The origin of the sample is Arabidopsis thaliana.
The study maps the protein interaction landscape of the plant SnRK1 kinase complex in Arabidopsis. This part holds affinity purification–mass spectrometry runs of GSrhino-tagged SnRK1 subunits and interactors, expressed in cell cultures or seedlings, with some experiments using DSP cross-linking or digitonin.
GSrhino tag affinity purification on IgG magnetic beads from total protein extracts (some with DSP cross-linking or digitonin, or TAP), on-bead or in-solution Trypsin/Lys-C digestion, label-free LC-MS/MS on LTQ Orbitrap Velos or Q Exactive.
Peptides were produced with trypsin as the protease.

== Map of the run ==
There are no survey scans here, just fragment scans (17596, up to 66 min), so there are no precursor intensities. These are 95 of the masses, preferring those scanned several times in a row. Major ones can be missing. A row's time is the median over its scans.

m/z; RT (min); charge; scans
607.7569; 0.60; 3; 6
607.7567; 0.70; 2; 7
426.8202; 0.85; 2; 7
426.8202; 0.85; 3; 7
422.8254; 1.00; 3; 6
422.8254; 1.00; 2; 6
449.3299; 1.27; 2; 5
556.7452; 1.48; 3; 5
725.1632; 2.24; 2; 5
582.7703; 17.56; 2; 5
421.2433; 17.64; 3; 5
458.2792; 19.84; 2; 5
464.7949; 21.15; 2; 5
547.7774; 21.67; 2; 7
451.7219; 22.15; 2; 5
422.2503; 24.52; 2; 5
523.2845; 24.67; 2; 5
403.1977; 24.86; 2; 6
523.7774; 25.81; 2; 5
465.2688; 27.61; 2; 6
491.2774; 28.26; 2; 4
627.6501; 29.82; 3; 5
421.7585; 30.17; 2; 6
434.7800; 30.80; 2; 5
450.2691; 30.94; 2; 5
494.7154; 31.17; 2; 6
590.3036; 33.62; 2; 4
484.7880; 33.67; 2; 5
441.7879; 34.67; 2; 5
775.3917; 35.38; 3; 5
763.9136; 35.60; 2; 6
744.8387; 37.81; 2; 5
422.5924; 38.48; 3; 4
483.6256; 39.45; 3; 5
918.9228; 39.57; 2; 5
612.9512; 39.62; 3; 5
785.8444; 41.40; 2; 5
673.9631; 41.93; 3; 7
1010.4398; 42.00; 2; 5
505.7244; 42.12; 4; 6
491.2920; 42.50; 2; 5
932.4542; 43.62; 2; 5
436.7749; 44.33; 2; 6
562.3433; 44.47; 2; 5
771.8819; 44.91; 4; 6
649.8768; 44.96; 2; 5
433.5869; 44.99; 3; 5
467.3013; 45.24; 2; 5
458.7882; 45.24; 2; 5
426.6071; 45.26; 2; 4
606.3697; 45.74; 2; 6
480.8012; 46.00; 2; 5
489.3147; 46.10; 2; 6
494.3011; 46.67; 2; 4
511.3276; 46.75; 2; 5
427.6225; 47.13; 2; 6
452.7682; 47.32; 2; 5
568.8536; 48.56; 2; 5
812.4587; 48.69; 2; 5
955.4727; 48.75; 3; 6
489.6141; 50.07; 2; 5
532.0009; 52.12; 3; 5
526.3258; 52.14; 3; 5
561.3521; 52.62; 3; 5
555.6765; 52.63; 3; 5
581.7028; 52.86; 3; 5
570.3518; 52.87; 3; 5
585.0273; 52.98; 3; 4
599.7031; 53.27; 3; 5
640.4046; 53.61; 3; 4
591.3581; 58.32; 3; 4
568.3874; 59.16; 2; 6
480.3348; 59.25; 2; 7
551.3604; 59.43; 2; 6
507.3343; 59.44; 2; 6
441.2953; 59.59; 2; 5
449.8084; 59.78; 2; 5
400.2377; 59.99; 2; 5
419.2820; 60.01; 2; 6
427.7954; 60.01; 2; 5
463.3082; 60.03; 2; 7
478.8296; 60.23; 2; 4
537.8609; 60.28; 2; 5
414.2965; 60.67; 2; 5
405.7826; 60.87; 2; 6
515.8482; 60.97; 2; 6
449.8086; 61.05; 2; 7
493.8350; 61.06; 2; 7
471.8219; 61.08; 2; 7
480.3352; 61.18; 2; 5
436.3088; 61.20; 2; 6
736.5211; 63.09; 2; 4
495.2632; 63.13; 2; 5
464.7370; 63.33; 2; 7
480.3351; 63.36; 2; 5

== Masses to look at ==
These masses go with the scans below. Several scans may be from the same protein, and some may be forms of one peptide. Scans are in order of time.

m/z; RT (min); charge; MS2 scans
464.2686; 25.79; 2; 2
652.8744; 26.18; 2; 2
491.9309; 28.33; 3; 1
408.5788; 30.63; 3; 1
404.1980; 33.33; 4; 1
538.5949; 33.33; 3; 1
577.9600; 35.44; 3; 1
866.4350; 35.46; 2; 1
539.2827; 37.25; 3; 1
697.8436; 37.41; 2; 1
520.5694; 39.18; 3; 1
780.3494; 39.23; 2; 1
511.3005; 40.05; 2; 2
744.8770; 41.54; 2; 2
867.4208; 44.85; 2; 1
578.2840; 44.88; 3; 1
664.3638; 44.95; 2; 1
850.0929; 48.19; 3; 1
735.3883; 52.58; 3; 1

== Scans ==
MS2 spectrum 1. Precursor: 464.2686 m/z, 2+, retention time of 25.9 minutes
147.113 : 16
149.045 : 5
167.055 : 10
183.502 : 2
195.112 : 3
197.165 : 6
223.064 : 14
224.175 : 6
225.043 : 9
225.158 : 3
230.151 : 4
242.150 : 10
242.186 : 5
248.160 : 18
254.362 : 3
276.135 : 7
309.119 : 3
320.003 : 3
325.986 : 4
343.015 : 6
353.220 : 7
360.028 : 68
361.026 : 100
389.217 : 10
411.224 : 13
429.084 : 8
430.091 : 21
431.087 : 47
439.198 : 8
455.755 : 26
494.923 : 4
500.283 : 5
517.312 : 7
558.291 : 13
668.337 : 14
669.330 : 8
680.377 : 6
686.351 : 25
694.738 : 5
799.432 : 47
What each peak is: 799.432 -> y6 | 455.755 -> p-NH3 2+ | 686.351 -> y5 | 248.160 -> y2 | 147.113 -> y1 | 668.337 -> y5-H2O | 558.291 -> y4 | 411.224 -> y3 | 389.217 -> int LQF | 669.330 -> y5-NH3 | 439.198 -> int QFY | 517.312 -> b4 | 353.220 -> b3-NH3 | 224.175 -> b2-H2O | 680.377 -> b5 | 242.186 -> b2 | 500.283 -> b4-NH3 | 230.151 -> y2-H2O | 225.158 -> b2-NH3
Shortlist: {"KLQFYTK": 0.99}
Protein: hypothetical protein (At2g01640, A0A178VZL7)

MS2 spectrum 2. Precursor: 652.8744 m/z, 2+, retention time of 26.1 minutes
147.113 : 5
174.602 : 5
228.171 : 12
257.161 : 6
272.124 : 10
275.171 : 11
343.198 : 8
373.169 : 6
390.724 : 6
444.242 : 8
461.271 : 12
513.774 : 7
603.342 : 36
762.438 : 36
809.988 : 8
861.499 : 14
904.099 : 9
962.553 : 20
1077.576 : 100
What each peak is: 1077.576 -> y10 | 762.438 -> y7 | 603.342 -> y11 2+ | 962.553 -> y9 | 861.499 -> y8 | 228.171 -> b2 | 461.271 -> y4 | 275.171 -> y2 | 343.198 -> b3 | 444.242 -> b4 | 257.161 -> y2-H2O | 147.113 -> y1
Shortlist: {"VKDTVTSLSVQK": 0.99}
Protein: hypothetical protein (At2g01640, A0A178VZL7)

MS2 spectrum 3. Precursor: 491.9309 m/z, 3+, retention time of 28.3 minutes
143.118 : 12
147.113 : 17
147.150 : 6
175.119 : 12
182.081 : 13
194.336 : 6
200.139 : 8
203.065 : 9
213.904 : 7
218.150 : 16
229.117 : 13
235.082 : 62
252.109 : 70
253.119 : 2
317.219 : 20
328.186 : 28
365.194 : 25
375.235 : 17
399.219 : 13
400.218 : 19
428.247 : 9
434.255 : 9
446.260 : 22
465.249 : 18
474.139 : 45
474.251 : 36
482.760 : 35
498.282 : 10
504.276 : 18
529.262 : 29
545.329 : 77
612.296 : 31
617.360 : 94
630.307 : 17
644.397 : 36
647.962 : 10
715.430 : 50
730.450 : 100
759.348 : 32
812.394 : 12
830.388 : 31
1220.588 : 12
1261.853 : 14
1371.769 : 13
What each peak is: 545.329 -> y5 | 715.430 -> y7 | 644.397 -> y6 | 759.348 -> b7 | 830.388 -> b8 | 612.296 -> b6-H2O | 529.262 -> b5 | 328.186 -> int VVE | 446.260 -> y4 | 317.219 -> y3 | 400.218 -> b4 | 630.307 -> b6 | 147.113 -> y1 | 218.150 -> y2 | 428.247 -> y4-H2O | 200.139 -> b2
Shortlist: {"KAEAETEAVVEVAK": 0.99}
Protein: Probable nucleolar protein 5-2 (NOP5-2, Q9MAB3)
Another precursor seems to contribute: NHLIESLR [z=2] - 175.119 -> y1 | 252.109 -> b2 | 365.194 -> b3 | 375.235 -> y3 | 504.276 -> y4 | 617.360 -> y5 | 730.450 -> y6

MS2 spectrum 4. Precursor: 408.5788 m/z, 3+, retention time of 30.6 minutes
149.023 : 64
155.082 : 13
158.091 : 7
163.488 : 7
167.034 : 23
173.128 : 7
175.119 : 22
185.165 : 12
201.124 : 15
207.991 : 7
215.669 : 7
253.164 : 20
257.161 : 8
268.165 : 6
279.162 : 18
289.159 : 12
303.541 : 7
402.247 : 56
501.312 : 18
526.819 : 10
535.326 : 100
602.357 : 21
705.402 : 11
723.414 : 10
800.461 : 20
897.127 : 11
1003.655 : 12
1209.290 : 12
What each peak is: 535.326 -> y9 2+ | 402.247 -> y3 | 175.119 -> y1 | 602.357 -> y5 | 800.461 -> y7 | 501.312 -> y4 | 201.124 -> int TV | 155.082 -> b2 | 289.159 -> y2 | 705.402 -> b7-H2O | 723.414 -> b7 | 526.819 -> y9-NH3 2+ | 158.091 -> y1-NH3 | 173.128 -> int TV-CO | 268.165 -> b3
Shortlist: {"GPLRPTTVLNR": 0.99}
Protein: Nuclear nucleic acid-binding protein C1D (At5g25080, A0A178UE81)

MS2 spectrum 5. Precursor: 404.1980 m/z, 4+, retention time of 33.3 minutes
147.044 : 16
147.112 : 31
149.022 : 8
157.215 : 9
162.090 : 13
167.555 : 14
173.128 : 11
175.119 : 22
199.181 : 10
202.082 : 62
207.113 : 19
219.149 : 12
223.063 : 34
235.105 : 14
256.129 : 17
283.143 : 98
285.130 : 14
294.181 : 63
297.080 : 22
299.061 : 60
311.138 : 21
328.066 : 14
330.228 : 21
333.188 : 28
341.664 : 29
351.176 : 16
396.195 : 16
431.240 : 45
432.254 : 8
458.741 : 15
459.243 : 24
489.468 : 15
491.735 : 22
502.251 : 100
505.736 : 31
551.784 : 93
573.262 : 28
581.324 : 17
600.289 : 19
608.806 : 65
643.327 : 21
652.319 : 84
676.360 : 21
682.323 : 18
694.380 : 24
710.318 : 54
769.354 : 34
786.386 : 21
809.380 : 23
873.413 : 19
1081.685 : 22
What each peak is: 502.251 -> y8 2+ | 283.143 -> a2 | 551.784 -> y9 2+ | 652.319 -> y11 2+ | 608.806 -> y10 2+ | 294.181 -> y2 | 202.082 -> int SN | 431.240 -> y3 | 147.112 -> y1 | 311.138 -> b2 | 600.289 -> y10-NH3 2+ | 207.113 -> int FS-CO | 235.105 -> int FS
Shortlist: {"YFSNVSVRDDHFK": 0.99}
Protein: Expressed protein (At2g36930, Q9SJL4)

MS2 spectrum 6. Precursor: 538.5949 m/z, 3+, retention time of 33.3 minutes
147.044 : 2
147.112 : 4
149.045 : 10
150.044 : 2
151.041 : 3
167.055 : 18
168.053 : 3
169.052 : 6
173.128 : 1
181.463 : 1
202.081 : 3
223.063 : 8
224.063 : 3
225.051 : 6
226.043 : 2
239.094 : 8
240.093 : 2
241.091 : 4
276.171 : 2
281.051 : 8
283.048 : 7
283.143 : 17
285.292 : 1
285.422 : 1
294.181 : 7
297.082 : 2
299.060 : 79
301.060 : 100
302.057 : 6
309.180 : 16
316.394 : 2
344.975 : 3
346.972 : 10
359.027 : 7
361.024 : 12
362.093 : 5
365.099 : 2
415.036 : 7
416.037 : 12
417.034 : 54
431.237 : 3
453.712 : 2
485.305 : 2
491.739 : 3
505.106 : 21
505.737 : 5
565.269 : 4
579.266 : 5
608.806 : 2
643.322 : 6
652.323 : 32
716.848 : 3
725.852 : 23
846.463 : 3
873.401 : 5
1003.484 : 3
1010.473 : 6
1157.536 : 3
Same neutral mass as scan 5, at another charge and at about the same time. Recurring here: that scan's y1, y2, y3, y10 2+ and y11 2+.
What each peak is: 652.323 -> y11 2+ | 725.852 -> y12 2+ | 283.143 -> a2 | 294.181 -> y2 | 643.322 -> y11-H2O 2+ | 147.112 -> y1 | 431.237 -> y3 | 1003.484 -> y8 | 716.848 -> y12-H2O 2+ | 608.806 -> y10 2+ | 276.171 -> y2-H2O
Shortlist: {"YFSNVSVRDDHFK": 0.99}
Protein: Expressed protein (At2g36930, Q9SJL4)

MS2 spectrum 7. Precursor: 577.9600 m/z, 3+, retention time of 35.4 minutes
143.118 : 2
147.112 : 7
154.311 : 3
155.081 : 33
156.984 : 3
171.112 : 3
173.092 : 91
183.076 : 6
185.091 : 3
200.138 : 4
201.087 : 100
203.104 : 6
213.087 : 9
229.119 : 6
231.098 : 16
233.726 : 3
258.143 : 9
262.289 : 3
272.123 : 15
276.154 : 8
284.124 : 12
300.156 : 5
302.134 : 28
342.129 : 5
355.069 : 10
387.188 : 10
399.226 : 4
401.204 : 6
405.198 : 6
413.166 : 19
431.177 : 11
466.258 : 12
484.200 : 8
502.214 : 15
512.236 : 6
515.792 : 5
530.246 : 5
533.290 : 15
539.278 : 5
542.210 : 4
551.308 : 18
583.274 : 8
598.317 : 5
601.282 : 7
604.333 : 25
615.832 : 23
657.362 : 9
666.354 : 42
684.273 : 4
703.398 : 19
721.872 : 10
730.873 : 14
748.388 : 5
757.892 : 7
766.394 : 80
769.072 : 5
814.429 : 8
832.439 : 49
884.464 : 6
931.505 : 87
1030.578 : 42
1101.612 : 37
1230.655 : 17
What each peak is: 201.087 -> b2 | 173.092 -> a2 | 931.505 -> y8 | 766.394 -> y14 2+ | 832.439 -> y7 | 1030.578 -> y9 | 666.354 -> y12 2+ | 1101.612 -> y10 | 302.134 -> int AET | 604.333 -> y5 | 615.832 -> y11 2+ | 703.398 -> y6 | 551.308 -> y10 2+ | 1230.655 -> y11 | 231.098 -> int ET | 272.123 -> b3 | 533.290 -> y4 | 502.214 -> b5 | 730.873 -> y13 2+ | 284.124 -> int AET-H2O | 466.258 -> y8 2+ | 431.177 -> int EAET | 721.872 -> y13-H2O 2+ | 387.188 -> y3-H2O | 213.087 -> int ET-H2O | 258.143 -> y2-H2O | 276.154 -> y2 | 484.200 -> b5-H2O | 814.429 -> y7-H2O | 147.112 -> y1 | 183.076 -> b2-H2O | 203.104 -> y3 2+ | 401.204 -> int TEAV | 405.198 -> y3 | 229.119 -> int VE | 300.156 -> int EAV | 515.792 -> y9 2+ | 399.226 -> int EAVV | 200.138 -> int AK | 171.112 -> int AV | 143.118 -> int AV-CO
Shortlist: {"AEAETEAVVEVAKEEK": 0.99}
Protein: Probable nucleolar protein 5-2 (NOP5-2, Q9MAB3)

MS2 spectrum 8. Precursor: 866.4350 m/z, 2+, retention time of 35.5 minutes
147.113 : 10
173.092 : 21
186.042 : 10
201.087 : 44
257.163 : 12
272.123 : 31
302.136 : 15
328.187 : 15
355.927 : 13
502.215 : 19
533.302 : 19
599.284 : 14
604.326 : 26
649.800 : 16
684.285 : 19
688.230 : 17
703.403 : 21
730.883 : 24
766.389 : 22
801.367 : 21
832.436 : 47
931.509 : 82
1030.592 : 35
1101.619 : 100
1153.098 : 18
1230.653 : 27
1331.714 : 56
Same neutral mass as scan 7, in a different charge state and at about the same time. Shared peaks include that scan's y6, y7, y8, y9, y10, y11, y13 2+ and y14 2+.
What each peak is: 1101.619 -> y10 | 931.509 -> y8 | 1331.714 -> y12 | 832.436 -> y7 | 201.087 -> b2 | 1030.592 -> y9 | 272.123 -> b3 | 1230.653 -> y11 | 604.326 -> y5 | 730.883 -> y13 2+ | 766.389 -> y14 2+ | 703.403 -> y6 | 173.092 -> a2 | 801.367 -> b8 | 684.285 -> b7-H2O | 533.302 -> y4 | 502.215 -> b5 | 302.136 -> int AET | 328.187 -> int VVE | 147.113 -> y1
Shortlist: {"AEAETEAVVEVAKEEK": 0.99}
Protein: Probable nucleolar protein 5-2 (NOP5-2, Q9MAB3)

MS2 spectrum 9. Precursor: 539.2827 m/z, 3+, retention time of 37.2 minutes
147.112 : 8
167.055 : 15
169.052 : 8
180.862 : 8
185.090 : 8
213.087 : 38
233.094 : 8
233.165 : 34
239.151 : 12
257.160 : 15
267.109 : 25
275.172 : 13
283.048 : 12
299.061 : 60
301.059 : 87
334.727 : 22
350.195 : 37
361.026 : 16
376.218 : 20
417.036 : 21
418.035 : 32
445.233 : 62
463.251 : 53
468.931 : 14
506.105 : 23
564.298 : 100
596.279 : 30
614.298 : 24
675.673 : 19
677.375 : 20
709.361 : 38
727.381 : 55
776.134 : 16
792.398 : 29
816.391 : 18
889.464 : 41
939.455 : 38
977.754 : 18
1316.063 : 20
What each peak is: 564.298 -> y5 | 445.233 -> y8 2+ | 727.381 -> b6 | 463.251 -> y4 | 889.464 -> y8 | 213.087 -> int PD | 939.455 -> b8 | 709.361 -> b6-H2O | 233.165 -> a2 | 596.279 -> b5-H2O | 792.398 -> y7 | 267.109 -> int EH | 614.298 -> b5 | 376.218 -> y3 | 677.375 -> y6 | 257.160 -> y2-H2O | 275.172 -> y2 | 147.112 -> y1 | 185.090 -> int PD-CO
Shortlist: {"FIEHSLPDLTSTQK": 0.99}
Protein: Nuclear nucleic acid-binding protein C1D (At5g25080, A0A178UE81)

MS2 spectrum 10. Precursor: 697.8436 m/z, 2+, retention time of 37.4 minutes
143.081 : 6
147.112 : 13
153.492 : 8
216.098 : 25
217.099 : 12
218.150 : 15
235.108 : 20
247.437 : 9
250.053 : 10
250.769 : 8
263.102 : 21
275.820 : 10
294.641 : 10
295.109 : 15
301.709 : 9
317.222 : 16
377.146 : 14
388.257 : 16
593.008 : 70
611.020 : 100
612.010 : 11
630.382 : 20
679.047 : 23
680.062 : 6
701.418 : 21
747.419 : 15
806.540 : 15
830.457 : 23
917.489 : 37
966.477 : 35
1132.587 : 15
What each peak is: 917.489 -> y9 | 830.457 -> y8 | 701.418 -> y7 | 263.102 -> b2 | 235.108 -> a2 | 630.382 -> y6 | 388.257 -> y4 | 317.222 -> y3 | 1132.587 -> y11 | 218.150 -> y2 | 377.146 -> b3 | 147.112 -> y1
Shortlist: {"FDNTSEALEAVAK": 0.99}
Protein: Probable nucleolar protein 5-2 (NOP5-2, Q9MAB3)

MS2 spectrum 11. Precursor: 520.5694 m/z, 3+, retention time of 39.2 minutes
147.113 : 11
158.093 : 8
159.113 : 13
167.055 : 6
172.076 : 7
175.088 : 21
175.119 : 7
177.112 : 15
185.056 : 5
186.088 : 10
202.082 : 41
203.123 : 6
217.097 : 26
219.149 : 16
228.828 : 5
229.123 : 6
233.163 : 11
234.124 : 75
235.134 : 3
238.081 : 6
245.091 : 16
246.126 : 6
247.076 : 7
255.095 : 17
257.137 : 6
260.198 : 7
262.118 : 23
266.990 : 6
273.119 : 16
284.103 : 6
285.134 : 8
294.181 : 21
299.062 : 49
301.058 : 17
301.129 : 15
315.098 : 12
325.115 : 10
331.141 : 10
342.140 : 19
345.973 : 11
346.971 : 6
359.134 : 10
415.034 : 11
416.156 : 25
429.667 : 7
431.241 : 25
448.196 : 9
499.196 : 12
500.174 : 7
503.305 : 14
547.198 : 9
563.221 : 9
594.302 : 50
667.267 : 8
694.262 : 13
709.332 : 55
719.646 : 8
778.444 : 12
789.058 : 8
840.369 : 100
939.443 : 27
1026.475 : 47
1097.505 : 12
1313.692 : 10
What each peak is: 840.369 -> y6 | 234.124 -> a2 | 709.332 -> y5 | 594.302 -> y4 | 1026.475 -> y8 | 202.082 -> int SN | 939.443 -> y7 | 431.241 -> y3 | 416.156 -> int DYH | 262.118 -> b2 | 294.181 -> y2 | 245.091 -> b2-NH3 | 273.119 -> int SNA | 301.129 -> int YH | 1097.505 -> y9 | 147.113 -> y1 | 331.141 -> b3-H2O | 186.088 -> int NA | 547.198 -> int MDYH | 448.196 -> int YHF | 563.221 -> int DYHF | 158.093 -> int NA-CO | 285.134 -> int HF | 247.076 -> int MD
Shortlist: {"NFSNASVMDYHFK": 0.99}
Protein: Expressed protein (At2g36930, Q9SJL4)

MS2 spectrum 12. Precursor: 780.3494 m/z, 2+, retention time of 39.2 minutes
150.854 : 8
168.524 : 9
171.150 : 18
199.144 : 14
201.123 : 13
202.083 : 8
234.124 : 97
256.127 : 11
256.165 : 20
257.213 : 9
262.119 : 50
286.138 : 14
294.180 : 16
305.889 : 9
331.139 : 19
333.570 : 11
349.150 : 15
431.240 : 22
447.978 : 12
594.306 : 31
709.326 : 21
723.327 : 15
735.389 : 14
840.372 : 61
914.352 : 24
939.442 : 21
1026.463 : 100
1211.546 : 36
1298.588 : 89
The same neutral mass as scan 11, at another charge and at about the same time. The peaks in common include that scan's b2, y2, y3, y4, y5, y6, y7 and y8.
What each peak is: 1026.463 -> y8 | 234.124 -> a2 | 1298.588 -> y11 | 840.372 -> y6 | 262.119 -> b2 | 1211.546 -> y10 | 594.306 -> y4 | 431.240 -> y3 | 939.442 -> y7 | 709.326 -> y5 | 331.139 -> b3-H2O | 294.180 -> y2 | 349.150 -> b3 | 723.327 -> y12 2+ | 202.083 -> int SN
Shortlist: {"NFSNASVMDYHFK": 0.99}
Protein: Expressed protein (At2g36930, Q9SJL4)

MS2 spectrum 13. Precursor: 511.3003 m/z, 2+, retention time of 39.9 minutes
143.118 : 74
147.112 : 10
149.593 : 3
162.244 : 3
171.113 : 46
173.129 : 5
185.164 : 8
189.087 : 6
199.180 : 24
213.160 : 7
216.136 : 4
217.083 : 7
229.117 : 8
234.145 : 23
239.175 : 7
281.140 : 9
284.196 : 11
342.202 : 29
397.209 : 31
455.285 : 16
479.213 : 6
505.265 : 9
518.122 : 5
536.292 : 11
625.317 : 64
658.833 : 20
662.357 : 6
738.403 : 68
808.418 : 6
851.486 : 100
What each peak is: 851.486 -> y7 | 143.118 -> a2 | 738.403 -> y6 | 625.317 -> y5 | 171.113 -> b2 | 397.209 -> y3 | 342.202 -> int LID | 234.145 -> y2 | 455.285 -> int LIDL | 284.196 -> b3 | 147.112 -> y1 | 505.265 -> int IDLY | 229.117 -> int ID | 185.164 -> int VL-CO | 213.160 -> int VL | 479.213 -> int DLYS | 216.136 -> y2-H2O
Shortlist: {"AVLIDLYSK": 0.99}
Protein: Probable NADH dehydrogenase [ubiquinone] 1 alpha subcomplex subunit 5, mitochondrial (At5g52840, Q9FLX7)

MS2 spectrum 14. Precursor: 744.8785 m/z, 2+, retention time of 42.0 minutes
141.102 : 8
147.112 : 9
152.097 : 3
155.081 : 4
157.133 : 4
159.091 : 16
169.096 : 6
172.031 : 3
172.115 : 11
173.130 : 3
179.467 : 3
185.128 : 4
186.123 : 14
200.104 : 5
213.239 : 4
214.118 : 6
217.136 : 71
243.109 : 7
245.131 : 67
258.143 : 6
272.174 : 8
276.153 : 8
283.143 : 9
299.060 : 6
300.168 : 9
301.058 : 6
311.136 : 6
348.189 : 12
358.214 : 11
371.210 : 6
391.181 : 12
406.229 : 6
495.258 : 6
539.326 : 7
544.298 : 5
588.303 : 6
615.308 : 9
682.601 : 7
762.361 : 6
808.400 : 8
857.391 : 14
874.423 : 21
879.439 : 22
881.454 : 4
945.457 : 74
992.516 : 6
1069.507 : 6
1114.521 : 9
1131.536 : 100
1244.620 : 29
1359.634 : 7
What each peak is: 1131.536 -> y9 | 945.457 -> y8 | 217.136 -> a2 | 245.131 -> b2 | 1244.620 -> y10 | 874.423 -> y7 | 159.091 -> imm(W) | 857.391 -> y7-NH3 | 391.181 -> y3 | 358.214 -> b3 | 1114.521 -> y9-NH3 | 300.168 -> int IW | 147.112 -> y1 | 276.153 -> y2 | 272.174 -> int IW-CO | 243.109 -> int QN | 258.143 -> y2-H2O | 544.298 -> b4
Shortlist: {"MLIWAQNQLDEK": 0.99}
Protein: a variant or close relative of Protein GID8 homolog (GID8, Q84WK5)
Another precursor seems to contribute: AIYFIASDSITSAK [z=2] - 185.128 -> b2 | 348.189 -> b3 | 406.229 -> y4 | 495.258 -> b4 | 808.400 -> y8 | 879.439 -> y9 | 992.516 -> y10

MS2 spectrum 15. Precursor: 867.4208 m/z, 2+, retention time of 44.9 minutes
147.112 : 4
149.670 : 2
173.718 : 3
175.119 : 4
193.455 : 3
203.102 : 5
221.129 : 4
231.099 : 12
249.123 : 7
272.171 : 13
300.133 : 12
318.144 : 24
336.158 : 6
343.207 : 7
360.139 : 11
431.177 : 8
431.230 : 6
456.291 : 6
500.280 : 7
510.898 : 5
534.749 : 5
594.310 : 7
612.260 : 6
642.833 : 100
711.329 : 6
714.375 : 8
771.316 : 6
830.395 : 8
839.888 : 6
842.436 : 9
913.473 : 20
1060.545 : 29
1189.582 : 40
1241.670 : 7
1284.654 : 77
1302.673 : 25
What each peak is: 642.833 -> y11-H2O 2+ | 1284.654 -> y11-H2O | 1189.582 -> y10 | 1060.545 -> y9 | 1302.673 -> y11 | 913.473 -> y8 | 272.171 -> y2 | 231.099 -> b2 | 360.139 -> b3 | 842.436 -> y7 | 714.375 -> y6 | 431.177 -> b4 | 343.207 -> y3 | 456.291 -> y4 | 203.102 -> a2 | 175.119 -> y1
Shortlist: {"TEEALEFAQEELAPR as its M+1 isotope": 0.99}
Protein: Protein GID8 homolog (GID8, Q84WK5)

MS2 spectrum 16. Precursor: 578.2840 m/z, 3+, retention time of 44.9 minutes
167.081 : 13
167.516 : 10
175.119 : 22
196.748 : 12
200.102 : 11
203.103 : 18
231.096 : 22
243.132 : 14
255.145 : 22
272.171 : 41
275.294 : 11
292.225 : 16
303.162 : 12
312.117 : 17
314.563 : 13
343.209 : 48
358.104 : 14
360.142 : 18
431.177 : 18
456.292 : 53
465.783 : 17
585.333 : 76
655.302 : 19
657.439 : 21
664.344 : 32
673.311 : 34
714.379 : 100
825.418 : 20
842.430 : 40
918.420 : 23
What each peak is: 714.379 -> y6 | 585.333 -> y5 | 456.292 -> y4 | 343.209 -> y3 | 272.171 -> y2 | 842.430 -> y7 | 673.311 -> b6 | 231.096 -> b2 | 175.119 -> y1 | 255.145 -> y2-NH3 | 825.418 -> y7-NH3 | 655.302 -> b6-H2O | 203.103 -> a2 | 360.142 -> b3 | 431.177 -> b4 | 243.132 -> int LE | 200.102 -> int AQ
Shortlist: {"TEEALEFAQEELAPR": 0.99}
Protein: Protein GID8 homolog (GID8, Q84WK5)

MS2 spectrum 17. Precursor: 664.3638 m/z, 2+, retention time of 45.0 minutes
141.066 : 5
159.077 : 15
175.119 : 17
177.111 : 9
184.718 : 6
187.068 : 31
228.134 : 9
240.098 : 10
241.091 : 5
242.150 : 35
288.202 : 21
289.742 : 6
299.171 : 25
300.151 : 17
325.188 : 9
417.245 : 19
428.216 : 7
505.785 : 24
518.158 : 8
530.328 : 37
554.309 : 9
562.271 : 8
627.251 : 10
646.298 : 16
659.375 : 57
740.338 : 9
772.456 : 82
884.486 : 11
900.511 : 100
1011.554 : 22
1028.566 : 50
What each peak is: 900.511 -> y7 | 772.456 -> y6 | 659.375 -> y5 | 1028.566 -> y8 | 530.328 -> y4 | 242.150 -> int LQ | 187.068 -> b2 | 505.785 -> y8-H2O 2+ | 1011.554 -> y8-NH3 | 288.202 -> y2 | 417.245 -> y3 | 300.151 -> b3 | 175.119 -> y1 | 159.077 -> a2 | 428.216 -> b4
Shortlist: {"GELQQLEIELR": 0.99}
Protein: DUF7725 domain-containing protein (AN1_LOCUS25624, A0A654GAV0)

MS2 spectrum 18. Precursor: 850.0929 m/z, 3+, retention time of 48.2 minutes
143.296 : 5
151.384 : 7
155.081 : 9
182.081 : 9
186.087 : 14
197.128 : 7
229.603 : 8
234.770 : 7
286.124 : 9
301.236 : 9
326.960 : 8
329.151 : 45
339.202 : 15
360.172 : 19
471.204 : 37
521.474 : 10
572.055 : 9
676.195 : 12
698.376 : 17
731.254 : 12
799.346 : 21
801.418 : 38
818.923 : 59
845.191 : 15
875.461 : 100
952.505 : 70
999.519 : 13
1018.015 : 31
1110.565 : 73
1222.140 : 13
What each peak is: 875.461 -> b15 2+ | 1110.565 -> b20 2+ | 952.505 -> b17 2+ | 818.923 -> b14 2+ | 329.151 -> y2 | 471.204 -> int PGMGQ | 1018.015 -> b18 2+ | 799.346 -> y7 | 698.376 -> b6 | 339.202 -> int PLQ | 186.087 -> int GQ | 286.124 -> int PGM | 182.081 -> y1 | 155.081 -> int PG
Shortlist: {"KPETEIKPLQLDEDLPGMGQFY": 0.90}
Protein: Expressed protein (At2g36930, Q9SJL4)

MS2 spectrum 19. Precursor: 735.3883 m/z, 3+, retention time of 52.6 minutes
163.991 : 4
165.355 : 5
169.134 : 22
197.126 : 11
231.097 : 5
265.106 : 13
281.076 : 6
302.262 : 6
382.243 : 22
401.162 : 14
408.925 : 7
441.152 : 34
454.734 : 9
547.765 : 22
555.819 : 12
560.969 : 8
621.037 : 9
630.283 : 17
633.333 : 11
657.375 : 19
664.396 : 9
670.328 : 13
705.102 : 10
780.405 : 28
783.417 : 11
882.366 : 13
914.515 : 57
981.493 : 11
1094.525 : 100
What each peak is: 1094.525 -> b10 | 914.515 -> y8 | 780.405 -> b7 | 169.134 -> int PV-CO | 547.765 -> b10 2+ | 382.243 -> y3 | 657.375 -> y5 | 630.283 -> int PAFQAD | 555.819 -> y10 2+ | 633.333 -> b6 | 197.126 -> int PV | 454.734 -> b8 2+
Shortlist: {"VLDHPAFQADPVGSIFQHLL": 0.90}
Protein: hypothetical protein (At2g01640, A0A178VZL7)

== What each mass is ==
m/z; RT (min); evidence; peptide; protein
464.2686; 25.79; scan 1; KLQFYTK; hypothetical protein (A0A178VZL7)
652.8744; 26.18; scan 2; VKDTVTSLSVQK; hypothetical protein (A0A178VZL7)
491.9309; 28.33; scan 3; KAEAETEAVVEVAK; NOP5-2
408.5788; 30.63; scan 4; GPLRPTTVLNR; Nuclear nucleic acid-binding protein C1D (A0A178UE81)
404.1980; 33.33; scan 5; YFSNVSVRDDHFK; Expressed protein (Q9SJL4)
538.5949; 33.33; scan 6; YFSNVSVRDDHFK; Expressed protein (Q9SJL4)
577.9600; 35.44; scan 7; AEAETEAVVEVAKEEK; NOP5-2
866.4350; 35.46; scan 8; AEAETEAVVEVAKEEK; NOP5-2
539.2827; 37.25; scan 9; FIEHSLPDLTSTQK; Nuclear nucleic acid-binding protein C1D (A0A178UE81)
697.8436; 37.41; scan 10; FDNTSEALEAVAK; NOP5-2
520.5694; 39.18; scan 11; NFSNASVMDYHFK; Expressed protein (Q9SJL4)
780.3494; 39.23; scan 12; NFSNASVMDYHFK; Expressed protein (Q9SJL4)
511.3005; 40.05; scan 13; AVLIDLYSK; At5g52840
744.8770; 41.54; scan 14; MLIWAQNQLDEK; a variant or close relative of GID8
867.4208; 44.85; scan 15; TEEALEFAQEELAPR as its M+1 isotope; GID8
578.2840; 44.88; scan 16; TEEALEFAQEELAPR; GID8
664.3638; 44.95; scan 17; GELQQLEIELR; DUF7725 domain-containing protein (A0A654GAV0)
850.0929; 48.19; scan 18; KPETEIKPLQLDEDLPGMGQFY; Expressed protein (Q9SJL4)
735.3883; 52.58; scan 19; VLDHPAFQADPVGSIFQHLL; hypothetical protein (A0A178VZL7)

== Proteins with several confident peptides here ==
- Scans 1, 2 and 19: 3 peptides of hypothetical protein (At2g01640, A0A178VZL7). These scans cover residues 21-39 and 103-122 of its 156 residues.
- Scans 3, 7, 8 and 10: 3 peptides of Probable nucleolar protein 5-2 (NOP5-2, Q9MAB3). These scans cover residues 51-63 and 484-500 of its 533 residues.
- Scans 4 and 9: 2 peptides of Nuclear nucleic acid-binding protein C1D (At5g25080, A0A178UE81). These scans cover residues 112-122 and 128-141 of its 217 residues.
- Scans 5, 6, 11, 12 and 18: 3 peptides of Expressed protein (At2g36930, Q9SJL4). These scans cover residues 38-59, 66-78 and 146-158 of its 198 residues.
- Scans 14, 15 and 16: 2 peptides of Protein GID8 homolog (GID8, Q84WK5) or of its close relatives.